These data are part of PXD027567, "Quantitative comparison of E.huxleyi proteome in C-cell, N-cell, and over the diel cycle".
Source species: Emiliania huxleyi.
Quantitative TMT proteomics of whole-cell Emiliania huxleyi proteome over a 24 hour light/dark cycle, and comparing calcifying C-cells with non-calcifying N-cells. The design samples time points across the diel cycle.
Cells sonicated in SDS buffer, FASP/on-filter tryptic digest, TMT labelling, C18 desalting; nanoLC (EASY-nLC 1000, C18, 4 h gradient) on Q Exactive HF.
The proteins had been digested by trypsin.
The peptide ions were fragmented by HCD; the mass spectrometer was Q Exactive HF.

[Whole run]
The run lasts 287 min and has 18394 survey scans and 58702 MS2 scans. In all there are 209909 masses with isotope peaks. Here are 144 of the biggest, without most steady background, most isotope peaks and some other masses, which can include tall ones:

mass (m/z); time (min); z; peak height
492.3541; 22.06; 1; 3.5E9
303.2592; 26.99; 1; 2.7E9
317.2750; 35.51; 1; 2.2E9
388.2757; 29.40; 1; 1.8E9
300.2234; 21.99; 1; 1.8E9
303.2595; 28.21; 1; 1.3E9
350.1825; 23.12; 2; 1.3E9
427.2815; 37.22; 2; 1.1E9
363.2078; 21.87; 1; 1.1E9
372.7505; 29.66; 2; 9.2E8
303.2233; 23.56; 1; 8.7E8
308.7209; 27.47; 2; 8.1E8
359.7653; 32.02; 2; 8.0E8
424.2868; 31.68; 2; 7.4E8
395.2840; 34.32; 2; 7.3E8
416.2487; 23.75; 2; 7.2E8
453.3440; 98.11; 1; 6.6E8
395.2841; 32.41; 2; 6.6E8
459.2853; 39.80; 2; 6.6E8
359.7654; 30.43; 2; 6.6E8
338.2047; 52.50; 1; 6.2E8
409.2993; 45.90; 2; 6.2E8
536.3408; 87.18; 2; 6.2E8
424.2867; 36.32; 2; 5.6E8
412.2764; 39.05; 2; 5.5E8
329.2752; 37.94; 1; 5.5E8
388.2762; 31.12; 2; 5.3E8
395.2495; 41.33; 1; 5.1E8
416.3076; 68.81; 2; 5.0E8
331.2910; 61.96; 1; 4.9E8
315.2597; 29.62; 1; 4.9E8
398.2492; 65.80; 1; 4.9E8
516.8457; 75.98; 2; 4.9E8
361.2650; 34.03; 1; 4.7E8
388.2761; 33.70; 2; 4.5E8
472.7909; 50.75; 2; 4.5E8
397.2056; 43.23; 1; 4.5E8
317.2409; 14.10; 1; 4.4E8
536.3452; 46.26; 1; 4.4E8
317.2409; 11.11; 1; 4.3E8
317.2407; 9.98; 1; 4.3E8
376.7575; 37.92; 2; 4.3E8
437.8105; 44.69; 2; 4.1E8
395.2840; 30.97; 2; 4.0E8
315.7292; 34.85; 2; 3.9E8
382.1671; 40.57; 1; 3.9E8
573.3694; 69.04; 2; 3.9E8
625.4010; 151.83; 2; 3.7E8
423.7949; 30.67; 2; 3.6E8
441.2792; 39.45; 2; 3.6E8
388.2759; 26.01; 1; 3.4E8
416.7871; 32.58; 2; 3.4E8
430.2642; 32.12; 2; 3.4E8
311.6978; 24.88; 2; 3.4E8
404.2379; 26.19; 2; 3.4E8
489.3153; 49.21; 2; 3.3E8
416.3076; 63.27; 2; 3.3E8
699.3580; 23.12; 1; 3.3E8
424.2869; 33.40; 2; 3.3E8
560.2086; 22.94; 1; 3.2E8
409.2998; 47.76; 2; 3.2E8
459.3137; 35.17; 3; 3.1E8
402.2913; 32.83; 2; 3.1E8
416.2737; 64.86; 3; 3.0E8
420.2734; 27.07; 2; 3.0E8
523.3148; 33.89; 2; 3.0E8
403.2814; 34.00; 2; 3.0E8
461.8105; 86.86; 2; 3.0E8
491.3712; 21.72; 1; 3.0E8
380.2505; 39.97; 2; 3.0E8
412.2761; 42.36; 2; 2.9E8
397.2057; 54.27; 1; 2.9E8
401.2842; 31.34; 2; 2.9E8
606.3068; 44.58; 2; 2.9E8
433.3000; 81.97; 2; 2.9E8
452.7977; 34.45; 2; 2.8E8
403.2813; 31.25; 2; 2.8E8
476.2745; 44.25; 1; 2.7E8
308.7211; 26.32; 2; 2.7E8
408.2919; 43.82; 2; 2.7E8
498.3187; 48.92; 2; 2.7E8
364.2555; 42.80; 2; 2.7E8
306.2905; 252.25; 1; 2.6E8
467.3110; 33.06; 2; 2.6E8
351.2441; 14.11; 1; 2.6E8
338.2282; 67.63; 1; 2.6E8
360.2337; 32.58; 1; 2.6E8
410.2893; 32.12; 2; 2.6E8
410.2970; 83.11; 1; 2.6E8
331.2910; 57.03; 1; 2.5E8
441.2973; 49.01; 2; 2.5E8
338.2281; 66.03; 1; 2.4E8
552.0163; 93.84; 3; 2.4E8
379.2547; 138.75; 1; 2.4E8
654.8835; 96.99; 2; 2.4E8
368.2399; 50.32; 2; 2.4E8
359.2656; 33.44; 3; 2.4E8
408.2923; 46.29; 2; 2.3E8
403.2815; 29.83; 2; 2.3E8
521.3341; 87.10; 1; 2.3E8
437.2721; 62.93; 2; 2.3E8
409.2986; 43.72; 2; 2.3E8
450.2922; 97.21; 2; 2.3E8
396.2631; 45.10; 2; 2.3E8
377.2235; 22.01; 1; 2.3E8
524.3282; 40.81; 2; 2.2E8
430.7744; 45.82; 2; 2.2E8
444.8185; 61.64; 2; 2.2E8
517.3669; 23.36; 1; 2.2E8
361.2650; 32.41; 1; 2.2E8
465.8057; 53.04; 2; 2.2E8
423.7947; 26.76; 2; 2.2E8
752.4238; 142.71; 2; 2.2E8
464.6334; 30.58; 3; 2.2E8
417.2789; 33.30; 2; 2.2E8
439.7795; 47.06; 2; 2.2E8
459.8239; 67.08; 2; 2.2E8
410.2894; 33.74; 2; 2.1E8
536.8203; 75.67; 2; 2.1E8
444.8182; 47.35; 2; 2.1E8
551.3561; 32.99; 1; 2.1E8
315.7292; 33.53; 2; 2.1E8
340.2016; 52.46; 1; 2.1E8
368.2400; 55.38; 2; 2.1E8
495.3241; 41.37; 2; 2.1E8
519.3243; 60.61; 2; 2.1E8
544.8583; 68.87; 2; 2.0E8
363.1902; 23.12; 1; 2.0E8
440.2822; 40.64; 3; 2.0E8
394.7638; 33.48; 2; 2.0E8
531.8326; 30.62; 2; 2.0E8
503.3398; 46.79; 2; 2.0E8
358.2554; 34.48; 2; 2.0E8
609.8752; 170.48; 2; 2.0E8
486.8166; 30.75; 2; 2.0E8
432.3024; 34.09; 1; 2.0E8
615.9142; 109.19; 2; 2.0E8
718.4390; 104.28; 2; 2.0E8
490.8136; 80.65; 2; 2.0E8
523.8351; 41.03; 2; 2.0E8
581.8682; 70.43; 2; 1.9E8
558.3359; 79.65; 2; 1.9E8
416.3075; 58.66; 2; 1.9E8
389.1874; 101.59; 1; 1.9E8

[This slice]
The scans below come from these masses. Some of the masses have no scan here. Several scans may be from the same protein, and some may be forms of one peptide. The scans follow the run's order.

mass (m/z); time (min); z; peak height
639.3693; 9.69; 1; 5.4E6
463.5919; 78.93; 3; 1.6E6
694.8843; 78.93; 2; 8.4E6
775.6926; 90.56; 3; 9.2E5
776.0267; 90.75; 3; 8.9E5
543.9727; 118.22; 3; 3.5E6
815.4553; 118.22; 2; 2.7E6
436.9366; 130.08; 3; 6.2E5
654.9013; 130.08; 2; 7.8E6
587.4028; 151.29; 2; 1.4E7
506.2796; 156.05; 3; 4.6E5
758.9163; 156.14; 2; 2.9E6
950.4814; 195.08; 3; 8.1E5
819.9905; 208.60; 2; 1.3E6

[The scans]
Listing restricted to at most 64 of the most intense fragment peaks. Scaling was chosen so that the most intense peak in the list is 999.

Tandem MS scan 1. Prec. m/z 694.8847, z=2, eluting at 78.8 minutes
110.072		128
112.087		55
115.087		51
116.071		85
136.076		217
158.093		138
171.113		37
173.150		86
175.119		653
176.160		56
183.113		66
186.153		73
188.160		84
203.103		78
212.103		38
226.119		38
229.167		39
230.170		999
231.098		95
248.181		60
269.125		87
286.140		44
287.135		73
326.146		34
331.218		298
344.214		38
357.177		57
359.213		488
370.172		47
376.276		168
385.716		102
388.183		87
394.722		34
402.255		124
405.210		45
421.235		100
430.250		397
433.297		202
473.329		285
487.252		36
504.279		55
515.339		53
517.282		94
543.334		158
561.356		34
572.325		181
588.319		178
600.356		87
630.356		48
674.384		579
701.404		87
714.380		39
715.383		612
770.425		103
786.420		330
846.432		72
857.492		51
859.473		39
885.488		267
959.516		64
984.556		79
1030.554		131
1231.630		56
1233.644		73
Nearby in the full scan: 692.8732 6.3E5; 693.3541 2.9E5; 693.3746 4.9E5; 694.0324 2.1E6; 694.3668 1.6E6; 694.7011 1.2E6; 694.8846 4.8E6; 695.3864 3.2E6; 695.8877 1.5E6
What each peak is: 175.119 is y1 +R | 405.210 is y3 +TE | 504.279 is y4 +V | 674.384 is y6 +AV | 846.432 is y8 +GD | 959.516 is y9 +L | 1030.554 is y10 +A | 359.213 is b1 +[+229.1629]-E | 430.250 is b2 +A | 543.334 is b3 +L | 600.356 is b4 +G | 715.383 is b5 +D | 786.420 is b6 +A | 885.488 is b7 +V | 984.556 is b8 +V | 158.093 is y1-NH3 | 287.135 is y2-NH3 | 388.183 is y3-NH3 | 487.252 is y4-NH3 | 331.218 is a1 | 402.255 is a2 | 515.339 is a3 | 857.492 is a7 | 171.113 is internal-LG | 203.103 is internal-TE-CO | 231.098 is internal-TE | 286.140 is internal-LGD | 357.177 is internal-ALGD | 112.087 is Imm-R-NH3 | 230.170 is cleaved tag
Proposed peptides:
- [+229.1629]-EALGDAVVTER 99%
Probably mixed in: [+229.1629]-TGEALSAAGGAAADM[+15.9949]QGK[+229.1629], charge 3, m/z 694.03; its peaks: 376.276 is y1 | 433.297 is y2 | 517.282 is b3 | 561.356 is y3 | 588.319 is b4 | 701.404 is b5 | 859.473 is b7

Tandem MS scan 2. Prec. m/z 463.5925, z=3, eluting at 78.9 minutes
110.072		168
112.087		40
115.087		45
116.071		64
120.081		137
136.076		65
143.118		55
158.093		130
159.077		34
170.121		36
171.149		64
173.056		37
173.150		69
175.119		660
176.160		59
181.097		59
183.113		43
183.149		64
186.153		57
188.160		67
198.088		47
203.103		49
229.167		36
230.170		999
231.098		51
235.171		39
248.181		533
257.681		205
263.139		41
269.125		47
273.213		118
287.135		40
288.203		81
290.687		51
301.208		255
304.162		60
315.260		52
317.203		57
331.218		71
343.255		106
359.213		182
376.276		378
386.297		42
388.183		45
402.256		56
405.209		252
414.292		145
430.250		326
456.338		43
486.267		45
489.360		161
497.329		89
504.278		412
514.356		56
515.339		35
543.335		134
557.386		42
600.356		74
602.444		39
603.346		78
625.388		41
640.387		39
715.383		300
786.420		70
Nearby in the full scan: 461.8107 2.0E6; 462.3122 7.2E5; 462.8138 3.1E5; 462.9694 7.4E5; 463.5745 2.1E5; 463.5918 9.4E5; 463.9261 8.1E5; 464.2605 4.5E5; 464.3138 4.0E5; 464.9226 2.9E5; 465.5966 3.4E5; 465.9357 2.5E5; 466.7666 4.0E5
The same neutral mass as scan 1, at another charge and at about the same time. The peaks in common include scan 1's b2, b3, b4, b5, b6, y1, y3 and y4.
What each peak is: 175.119 is y1 +R | 304.162 is y2 +E | 405.209 is y3 +T | 504.278 is y4 +V | 603.346 is y5 +V | 359.213 is b1 +[+229.1629]-E | 430.250 is b2 +A | 543.335 is b3 +L | 600.356 is b4 +G | 715.383 is b5 +D | 786.420 is b6 +A | 158.093 is y1-NH3 | 287.135 is y2-NH3 | 388.183 is y3-NH3 | 486.267 is y4-H2O | 331.218 is a1 | 402.256 is a2 | 515.339 is a3 | 112.087 is Imm-R-NH3 | 230.170 is cleaved tag
Proposed peptides:
- [+229.1629]-EALGDAVVTER 99%

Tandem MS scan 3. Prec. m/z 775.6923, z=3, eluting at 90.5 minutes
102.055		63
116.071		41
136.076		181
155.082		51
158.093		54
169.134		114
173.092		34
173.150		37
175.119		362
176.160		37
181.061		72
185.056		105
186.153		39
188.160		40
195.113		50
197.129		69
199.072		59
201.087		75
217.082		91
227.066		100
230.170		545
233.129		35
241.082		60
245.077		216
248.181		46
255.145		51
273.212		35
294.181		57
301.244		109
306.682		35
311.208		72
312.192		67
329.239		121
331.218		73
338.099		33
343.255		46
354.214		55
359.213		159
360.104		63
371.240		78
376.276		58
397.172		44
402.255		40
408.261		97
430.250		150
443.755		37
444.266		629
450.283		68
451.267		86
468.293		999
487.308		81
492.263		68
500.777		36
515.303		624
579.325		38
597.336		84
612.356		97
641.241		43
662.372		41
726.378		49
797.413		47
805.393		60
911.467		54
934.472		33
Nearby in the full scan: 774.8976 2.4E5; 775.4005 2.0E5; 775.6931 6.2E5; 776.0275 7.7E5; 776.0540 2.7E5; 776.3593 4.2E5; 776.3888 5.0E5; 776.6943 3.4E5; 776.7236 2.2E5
What each peak is: 175.119 is y1 +R | 371.240 is y3 +PV | 468.293 is y4 +P | 597.336 is y5 +E | 726.378 is y6 +E | 797.413 is y7 +A | 329.239 is b1 +[+229.1629]-V | 444.266 is b2 +D | 515.303 is b3 +A | 612.356 is b4 +P | 911.467 is b7 +PSD | 158.093 is y1-NH3 | 354.214 is y3-NH3 | 450.283 is y4-H2O | 451.267 is y4-NH3 | 579.325 is y5-H2O | 301.244 is a1 | 487.308 is a3 | 169.134 is internal-PV-CO | 173.092 is internal-EA-CO | 195.113 is internal-PP | 197.129 is internal-PV | 201.087 is internal-EA | 217.082 is internal-DE-CO | 227.066 is internal-DE-H2O | 245.077 is internal-DE | 294.181 is internal-PPV | 360.104 is internal-DED | 397.172 is internal-PPSD | 641.241 is internal-PPSDED | 102.055 is Imm-E | 230.170 is cleaved tag
Proposed peptides:
- [+229.1629]-VDAPPSDEDEDEAEEPPVR 99%

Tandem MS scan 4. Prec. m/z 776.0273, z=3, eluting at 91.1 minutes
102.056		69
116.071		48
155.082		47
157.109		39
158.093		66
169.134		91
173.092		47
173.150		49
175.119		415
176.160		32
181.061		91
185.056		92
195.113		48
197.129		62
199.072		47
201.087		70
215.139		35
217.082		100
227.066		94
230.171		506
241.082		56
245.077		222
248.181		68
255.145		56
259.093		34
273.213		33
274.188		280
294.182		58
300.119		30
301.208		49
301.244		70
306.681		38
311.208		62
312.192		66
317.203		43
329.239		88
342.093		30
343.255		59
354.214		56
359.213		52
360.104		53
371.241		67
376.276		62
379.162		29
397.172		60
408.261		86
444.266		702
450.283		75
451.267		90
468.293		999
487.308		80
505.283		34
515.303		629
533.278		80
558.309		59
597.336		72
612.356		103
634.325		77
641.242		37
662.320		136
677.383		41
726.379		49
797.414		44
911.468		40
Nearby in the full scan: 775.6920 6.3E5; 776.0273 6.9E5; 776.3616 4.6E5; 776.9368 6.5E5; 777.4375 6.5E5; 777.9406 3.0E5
What each peak is: 175.119 is y1 +R | 274.188 is y2 +V | 371.241 is y3 +P | 468.293 is y4 +P | 597.336 is y5 +E | 726.379 is y6 +E | 797.414 is y7 +A | 329.239 is b1 +[+229.1629]-V | 444.266 is b2 +D | 515.303 is b3 +A | 612.356 is b4 +P | 911.468 is b7 +PSD | 157.109 is y1-H2O | 158.093 is y1-NH3 | 354.214 is y3-NH3 | 450.283 is y4-H2O | 451.267 is y4-NH3 | 301.244 is a1 | 487.308 is a3 | 169.134 is internal-PV-CO | 173.092 is internal-EA-CO | 195.113 is internal-PP | 197.129 is internal-PV | 201.087 is internal-EA | 217.082 is internal-DE-CO | 227.066 is internal-DE-H2O | 241.082 is internal-EE-H2O | 245.077 is internal-DE | 259.093 is internal-EE | 294.182 is internal-PPV | 300.119 is internal-PSD | 342.093 is internal-DED-H2O | 360.104 is internal-DED | 397.172 is internal-PPSD | 641.242 is internal-PPSDED | 102.056 is Imm-E | 230.171 is cleaved tag
Proposed peptides:
- [+229.1629]-VDAPPSDEDEDEAEEPPVR as its M+1 isotope 99%

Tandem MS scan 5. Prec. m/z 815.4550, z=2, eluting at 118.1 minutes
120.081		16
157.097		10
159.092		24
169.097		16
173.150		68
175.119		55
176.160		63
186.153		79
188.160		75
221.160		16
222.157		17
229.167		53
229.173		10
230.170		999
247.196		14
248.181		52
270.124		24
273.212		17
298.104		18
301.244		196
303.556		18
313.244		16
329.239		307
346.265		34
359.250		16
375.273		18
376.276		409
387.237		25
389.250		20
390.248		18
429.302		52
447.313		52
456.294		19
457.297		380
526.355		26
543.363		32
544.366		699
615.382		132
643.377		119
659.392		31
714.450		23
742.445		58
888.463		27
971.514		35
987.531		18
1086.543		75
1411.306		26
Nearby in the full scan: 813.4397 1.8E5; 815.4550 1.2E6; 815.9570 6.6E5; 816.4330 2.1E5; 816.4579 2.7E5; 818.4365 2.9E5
What each peak is: 376.276 is y1 +K[+229.1629] | 447.313 is y2 +A | 544.366 is y3 +P | 659.392 is y4 +D | 888.463 is y7 +GGD | 987.531 is y8 +V | 329.239 is b1 +[+229.1629]-V | 457.297 is b2 +Q | 643.377 is b3 +W | 742.445 is b4 +V | 971.514 is b7 +GGD | 1086.543 is b8 +D | 359.250 is y1-NH3 | 526.355 is y3-H2O | 301.244 is a1 | 429.302 is a2 | 615.382 is a3 | 714.450 is a4 | 157.097 is internal-VG | 169.097 is internal-PA | 159.092 is Imm-W | 230.170 is cleaved tag
Proposed peptides:
- [+229.1629]-VQWVGGDDPAK[+229.1629] 99%

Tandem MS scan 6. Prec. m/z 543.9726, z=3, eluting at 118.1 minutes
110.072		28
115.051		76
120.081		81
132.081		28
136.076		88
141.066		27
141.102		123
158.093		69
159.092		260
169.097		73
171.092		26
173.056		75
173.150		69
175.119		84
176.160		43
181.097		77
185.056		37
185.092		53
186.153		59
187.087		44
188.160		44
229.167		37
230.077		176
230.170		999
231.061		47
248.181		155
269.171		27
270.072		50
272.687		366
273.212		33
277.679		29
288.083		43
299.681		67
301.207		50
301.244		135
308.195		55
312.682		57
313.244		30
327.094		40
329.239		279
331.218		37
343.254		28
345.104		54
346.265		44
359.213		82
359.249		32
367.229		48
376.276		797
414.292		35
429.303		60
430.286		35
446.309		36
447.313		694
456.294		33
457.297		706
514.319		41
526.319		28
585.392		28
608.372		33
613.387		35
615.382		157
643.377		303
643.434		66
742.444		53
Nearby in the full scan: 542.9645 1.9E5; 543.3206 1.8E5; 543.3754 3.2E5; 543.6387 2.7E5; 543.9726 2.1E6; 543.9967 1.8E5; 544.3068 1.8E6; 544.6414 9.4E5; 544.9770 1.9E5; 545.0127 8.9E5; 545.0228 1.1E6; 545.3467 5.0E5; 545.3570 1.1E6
Same neutral mass as scan 5, in a different charge state and at about the same time. Shared peaks include scan 5's b1, b2, b3, b4, y1 and y2.
What each peak is: 376.276 is y1 +K[+229.1629] | 447.313 is y2 +A | 272.687 is y3++ +P | 329.239 is b1 +[+229.1629]-V | 457.297 is b2 +Q | 643.377 is b3 +W | 742.444 is b4 +V | 359.249 is y1-NH3 | 430.286 is y2-NH3 | 301.244 is a1 | 429.303 is a2 | 615.382 is a3 | 115.051 is internal-GG | 141.102 is internal-PA-CO | 169.097 is internal-PA | 173.056 is internal-GD | 230.077 is internal-GGD | 231.061 is internal-DD | 288.083 is internal-GDD | 345.104 is internal-GGDD | 159.092 is Imm-W | 230.170 is cleaved tag
Proposed peptides:
- [+229.1629]-VQWVGGDDPAK[+229.1629] 99%

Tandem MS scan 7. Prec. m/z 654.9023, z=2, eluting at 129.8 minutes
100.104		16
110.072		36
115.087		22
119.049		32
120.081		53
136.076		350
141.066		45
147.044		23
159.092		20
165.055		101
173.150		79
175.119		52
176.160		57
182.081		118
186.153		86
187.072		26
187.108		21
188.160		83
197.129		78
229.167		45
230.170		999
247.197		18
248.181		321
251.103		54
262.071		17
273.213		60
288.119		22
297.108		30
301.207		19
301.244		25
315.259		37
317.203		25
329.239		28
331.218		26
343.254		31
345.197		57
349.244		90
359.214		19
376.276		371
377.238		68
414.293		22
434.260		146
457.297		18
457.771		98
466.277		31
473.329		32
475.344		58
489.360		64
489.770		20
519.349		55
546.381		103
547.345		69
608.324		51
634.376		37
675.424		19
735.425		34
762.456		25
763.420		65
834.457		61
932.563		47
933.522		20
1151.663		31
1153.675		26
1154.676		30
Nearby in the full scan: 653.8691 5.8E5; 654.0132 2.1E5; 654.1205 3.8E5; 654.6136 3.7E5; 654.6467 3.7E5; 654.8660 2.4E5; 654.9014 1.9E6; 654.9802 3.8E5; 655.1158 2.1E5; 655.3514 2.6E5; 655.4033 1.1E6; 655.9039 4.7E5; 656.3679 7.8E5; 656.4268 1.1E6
What each peak is: 376.276 is y1 +K[+229.1629] | 475.344 is y2 +V | 546.381 is y3 +A | 675.424 is y4 +E | 762.456 is y5 +S | 932.563 is y7 +GL | 377.238 is b1 +[+229.1629]-F | 434.260 is b2 +G | 547.345 is b3 +L | 634.376 is b4 +S | 763.420 is b5 +E | 834.457 is b6 +A | 933.522 is b7 +V | 349.244 is a1 | 519.349 is a3 | 735.425 is a5 | 288.119 is internal-SEA | 120.081 is Imm-F | 230.170 is cleaved tag
Proposed peptides:
- [+229.1629]-FGLSEAVK[+229.1629] 99%

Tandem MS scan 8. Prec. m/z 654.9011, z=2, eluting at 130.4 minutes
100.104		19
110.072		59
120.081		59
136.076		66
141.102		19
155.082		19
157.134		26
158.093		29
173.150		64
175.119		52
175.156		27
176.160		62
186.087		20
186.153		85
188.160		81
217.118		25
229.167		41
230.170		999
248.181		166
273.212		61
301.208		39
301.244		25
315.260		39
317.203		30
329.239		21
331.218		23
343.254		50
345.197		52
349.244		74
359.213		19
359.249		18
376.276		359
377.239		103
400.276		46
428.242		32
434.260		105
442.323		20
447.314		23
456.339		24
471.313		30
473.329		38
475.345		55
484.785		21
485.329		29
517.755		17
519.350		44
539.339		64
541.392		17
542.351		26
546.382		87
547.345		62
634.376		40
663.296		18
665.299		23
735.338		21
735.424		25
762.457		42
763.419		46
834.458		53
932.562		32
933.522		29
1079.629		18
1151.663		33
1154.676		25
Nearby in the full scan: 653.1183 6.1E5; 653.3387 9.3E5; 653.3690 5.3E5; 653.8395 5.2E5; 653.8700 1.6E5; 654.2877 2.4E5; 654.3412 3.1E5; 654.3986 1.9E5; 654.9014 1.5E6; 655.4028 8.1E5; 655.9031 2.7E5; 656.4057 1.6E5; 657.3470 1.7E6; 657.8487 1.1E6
The same precursor as scan 7. The peaks in common include that scan's b5, b6, b7, y1, y2, y3, y5 and y7.
What each peak is: 376.276 is y1 +K[+229.1629] | 475.345 is y2 +V | 546.382 is y3 +A | 762.457 is y5 +SE | 932.562 is y7 +GL | 377.239 is b1 +[+229.1629]-F | 434.260 is b2 +G | 547.345 is b3 +L | 634.376 is b4 +S | 763.419 is b5 +E | 834.458 is b6 +A | 933.522 is b7 +V | 359.249 is y1-NH3 | 349.244 is a1 | 519.350 is a3 | 735.424 is a5 | 120.081 is Imm-F | 230.170 is cleaved tag
Proposed peptides:
- [+229.1629]-FGLSEAVK[+229.1629] 99%

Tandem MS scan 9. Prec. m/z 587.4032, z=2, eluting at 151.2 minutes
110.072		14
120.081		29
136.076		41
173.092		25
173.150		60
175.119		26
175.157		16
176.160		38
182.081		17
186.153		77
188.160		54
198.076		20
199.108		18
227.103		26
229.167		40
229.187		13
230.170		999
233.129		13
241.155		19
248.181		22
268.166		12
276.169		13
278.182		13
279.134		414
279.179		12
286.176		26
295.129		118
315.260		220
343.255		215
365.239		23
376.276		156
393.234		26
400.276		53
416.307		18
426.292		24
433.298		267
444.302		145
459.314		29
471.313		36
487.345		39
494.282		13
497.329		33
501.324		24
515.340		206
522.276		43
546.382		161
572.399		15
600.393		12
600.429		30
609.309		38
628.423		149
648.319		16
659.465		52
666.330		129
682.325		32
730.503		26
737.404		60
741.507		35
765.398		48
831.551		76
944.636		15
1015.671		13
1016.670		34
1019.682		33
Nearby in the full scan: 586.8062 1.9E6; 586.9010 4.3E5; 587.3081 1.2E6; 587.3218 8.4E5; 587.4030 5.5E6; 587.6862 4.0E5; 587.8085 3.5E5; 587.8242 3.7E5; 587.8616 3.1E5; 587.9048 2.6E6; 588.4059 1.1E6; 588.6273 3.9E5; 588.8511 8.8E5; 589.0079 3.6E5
What each peak is: 376.276 is y1 +K[+229.1629] | 433.298 is y2 +G | 546.382 is y3 +I | 659.465 is y4 +I | 730.503 is y5 +A | 831.551 is y6 +T | 343.255 is b1 +[+229.1629]-I | 444.302 is b2 +T | 515.340 is b3 +A | 628.423 is b4 +I | 741.507 is b5 +I | 426.292 is b2-H2O | 497.329 is b3-H2O | 315.260 is a1 | 416.307 is a2 | 487.345 is a3 | 600.429 is a4 | 268.166 is internal-TAI-H2O | 286.176 is internal-TAI | 230.170 is cleaved tag
Proposed peptides:
- [+229.1629]-ITAIIGK[+229.1629] 98%

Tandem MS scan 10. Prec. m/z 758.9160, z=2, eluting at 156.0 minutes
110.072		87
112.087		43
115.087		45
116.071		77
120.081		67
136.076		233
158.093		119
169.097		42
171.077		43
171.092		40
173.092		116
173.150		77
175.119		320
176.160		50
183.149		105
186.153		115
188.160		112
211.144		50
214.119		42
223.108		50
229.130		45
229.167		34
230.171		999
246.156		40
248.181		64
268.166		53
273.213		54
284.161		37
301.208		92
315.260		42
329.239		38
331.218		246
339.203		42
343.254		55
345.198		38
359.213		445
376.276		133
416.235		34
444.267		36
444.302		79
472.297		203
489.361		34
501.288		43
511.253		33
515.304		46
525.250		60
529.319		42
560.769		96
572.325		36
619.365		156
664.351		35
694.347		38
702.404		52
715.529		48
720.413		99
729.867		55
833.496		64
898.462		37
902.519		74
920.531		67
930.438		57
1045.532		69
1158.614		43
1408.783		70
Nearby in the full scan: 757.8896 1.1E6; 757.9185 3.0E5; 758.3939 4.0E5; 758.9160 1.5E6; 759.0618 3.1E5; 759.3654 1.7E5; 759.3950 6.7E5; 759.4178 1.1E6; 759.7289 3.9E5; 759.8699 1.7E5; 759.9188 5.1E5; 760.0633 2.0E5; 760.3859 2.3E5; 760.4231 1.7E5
What each peak is: 175.119 is y1 +R | 246.156 is y2 +A | 898.462 is y8 | 1045.532 is y9 +F | 1158.614 is y10 +I | 359.213 is b1 +[+229.1629]-E | 472.297 is b2 +I | 619.365 is b3 +F | 720.413 is b4 +T | 833.496 is b5 +L | 920.531 is b6 +S | 158.093 is y1-NH3 | 229.130 is y2-NH3 | 702.404 is b4-H2O | 902.519 is b6-H2O | 331.218 is a1 | 444.302 is a2 | 173.092 is internal-TA | 112.087 is Imm-R-NH3 | 120.081 is Imm-F | 136.076 is Imm-Y | 230.171 is cleaved tag
Proposed peptides:
- [+229.1629]-EIFTLSYSTAR 99%

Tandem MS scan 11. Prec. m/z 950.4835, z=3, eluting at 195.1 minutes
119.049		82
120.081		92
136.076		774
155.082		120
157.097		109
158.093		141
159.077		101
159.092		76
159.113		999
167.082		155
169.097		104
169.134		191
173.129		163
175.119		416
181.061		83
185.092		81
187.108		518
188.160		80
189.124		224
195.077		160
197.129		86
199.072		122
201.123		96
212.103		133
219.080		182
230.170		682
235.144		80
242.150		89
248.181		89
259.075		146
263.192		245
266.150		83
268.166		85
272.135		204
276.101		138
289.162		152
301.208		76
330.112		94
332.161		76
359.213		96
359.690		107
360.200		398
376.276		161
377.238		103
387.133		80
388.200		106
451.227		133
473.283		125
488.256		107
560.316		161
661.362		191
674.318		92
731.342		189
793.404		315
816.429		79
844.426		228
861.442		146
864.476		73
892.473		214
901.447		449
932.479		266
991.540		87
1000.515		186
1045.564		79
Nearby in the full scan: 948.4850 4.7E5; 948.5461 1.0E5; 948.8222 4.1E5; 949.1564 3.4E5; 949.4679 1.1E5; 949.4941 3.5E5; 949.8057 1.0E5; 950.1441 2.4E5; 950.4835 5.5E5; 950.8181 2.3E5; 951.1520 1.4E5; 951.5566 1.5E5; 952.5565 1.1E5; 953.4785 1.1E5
What each peak is: 175.119 is y1 +R | 289.162 is y2 +N | 360.200 is y3 +A | 473.283 is y4 +I | 560.316 is y5 +S | 661.362 is y6 +T | 861.442 is y8 +AE | 932.479 is y9 +A | 1045.564 is y10 +I | 359.213 is b1 +[+229.1629]-E | 488.256 is b2 +E | 674.318 is b4 +EG | 731.342 is b5 +G | 844.426 is b6 +L | 901.447 is b7 +G | 1000.515 is b8 +V | 158.093 is y1-NH3 | 272.135 is y2-NH3 | 816.429 is a6 | 242.150 is internal-GAI | 276.101 is internal-M[+15.9949]AG | 230.170 is cleaved tag
Proposed peptides:
- [+229.1629]-EEEGGLGVESLQM[+15.9949]AGAIAAETSIANR as its M+1 isotope 99%

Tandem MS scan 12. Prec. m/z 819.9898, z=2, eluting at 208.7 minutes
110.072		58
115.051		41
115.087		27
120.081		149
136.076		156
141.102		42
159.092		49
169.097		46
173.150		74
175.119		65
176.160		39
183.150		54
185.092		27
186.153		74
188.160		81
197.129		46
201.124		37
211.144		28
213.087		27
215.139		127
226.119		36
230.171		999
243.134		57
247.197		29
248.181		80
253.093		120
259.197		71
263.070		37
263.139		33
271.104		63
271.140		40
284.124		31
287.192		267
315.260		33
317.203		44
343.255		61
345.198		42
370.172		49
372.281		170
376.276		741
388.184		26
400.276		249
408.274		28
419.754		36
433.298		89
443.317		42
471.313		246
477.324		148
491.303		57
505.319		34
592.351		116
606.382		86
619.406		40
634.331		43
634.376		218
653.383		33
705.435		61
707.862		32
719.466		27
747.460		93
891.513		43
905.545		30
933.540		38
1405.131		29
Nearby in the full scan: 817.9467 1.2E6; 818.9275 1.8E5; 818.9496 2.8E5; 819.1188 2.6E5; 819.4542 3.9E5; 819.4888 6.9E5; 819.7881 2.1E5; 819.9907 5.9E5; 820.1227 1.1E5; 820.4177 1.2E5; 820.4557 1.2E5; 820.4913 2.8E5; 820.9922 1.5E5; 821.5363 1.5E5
What each peak is: 376.276 is y1 +K[+229.1629] | 491.303 is y2 +D | 592.351 is y3 +T | 705.435 is y4 +L | 891.513 is y5 +W | 287.192 is b1 +[+229.1629]-G | 400.276 is b2 +I | 471.313 is b3 +A | 634.376 is b4 +Y | 747.460 is b5 +L | 933.540 is b6 +W | 259.197 is a1 | 372.281 is a2 | 443.317 is a3 | 606.382 is a4 | 719.466 is a5 | 905.545 is a6 | 197.129 is internal-LT-H2O | 215.139 is internal-LT | 136.076 is Imm-Y | 159.092 is Imm-W | 230.171 is cleaved tag
Proposed peptides:
- [+229.1629]-GIAYLWLTDK[+229.1629] as its M+1 isotope 99%

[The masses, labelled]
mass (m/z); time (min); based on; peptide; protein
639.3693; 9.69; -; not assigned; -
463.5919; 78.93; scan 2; [+229.1629]-EALGDAVVTER; Acetyl-CoA carboxylase (A0A7S3S6L0)
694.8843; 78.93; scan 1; [+229.1629]-EALGDAVVTER; Acetyl-CoA carboxylase (A0A7S3S6L0)
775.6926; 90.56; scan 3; [+229.1629]-VDAPPSDEDEDEAEEPPVR; Acetyl-CoA carboxylase (A0A7S3S6L0)
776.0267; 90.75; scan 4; [+229.1629]-VDAPPSDEDEDEAEEPPVR as its M+1 isotope; Acetyl-CoA carboxylase (A0A7S3S6L0)
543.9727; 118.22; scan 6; [+229.1629]-VQWVGGDDPAK[+229.1629]; Acetyl-CoA carboxylase (A0A7S3S6L0)
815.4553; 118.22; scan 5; [+229.1629]-VQWVGGDDPAK[+229.1629]; Acetyl-CoA carboxylase (A0A7S3S6L0)
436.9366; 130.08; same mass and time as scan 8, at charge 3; [+229.1629]-FGLSEAVK[+229.1629]; Acetyl-CoA carboxylase (A0A7S3S6L0)
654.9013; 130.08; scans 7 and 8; [+229.1629]-FGLSEAVK[+229.1629]; Acetyl-CoA carboxylase (A0A7S3S6L0)
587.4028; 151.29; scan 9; [+229.1629]-ITAIIGK[+229.1629]; Acetyl-CoA carboxylase (A0A7S3S6L0)
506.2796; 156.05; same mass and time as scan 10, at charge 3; [+229.1629]-EIFTLSYSTAR; Acetyl-CoA carboxylase (A0A7S3S6L0)
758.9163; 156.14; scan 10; [+229.1629]-EIFTLSYSTAR; Acetyl-CoA carboxylase (A0A7S3S6L0)
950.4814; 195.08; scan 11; [+229.1629]-EEEGGLGVESLQM[+15.9949]AGAIAAETSIANR as its M+1 isotope; Acetyl-CoA carboxylase (A0A7S3S6L0)
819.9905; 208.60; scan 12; [+229.1629]-GIAYLWLTDK[+229.1629] as its M+1 isotope; Acetyl-CoA carboxylase (A0A7S3S6L0)

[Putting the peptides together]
- Scans 1, 2, 3, 4, 5, 6, 7, 8, 9, 10, 11 and 12: 8 peptides of Acetyl-CoA carboxylase (EHUX00137_LOCUS14817, A0A7S3S6L0). These scans cover residues 1612-1619, 1624-1644, 1647-1676 and 1681-1724 of its 2165 residues.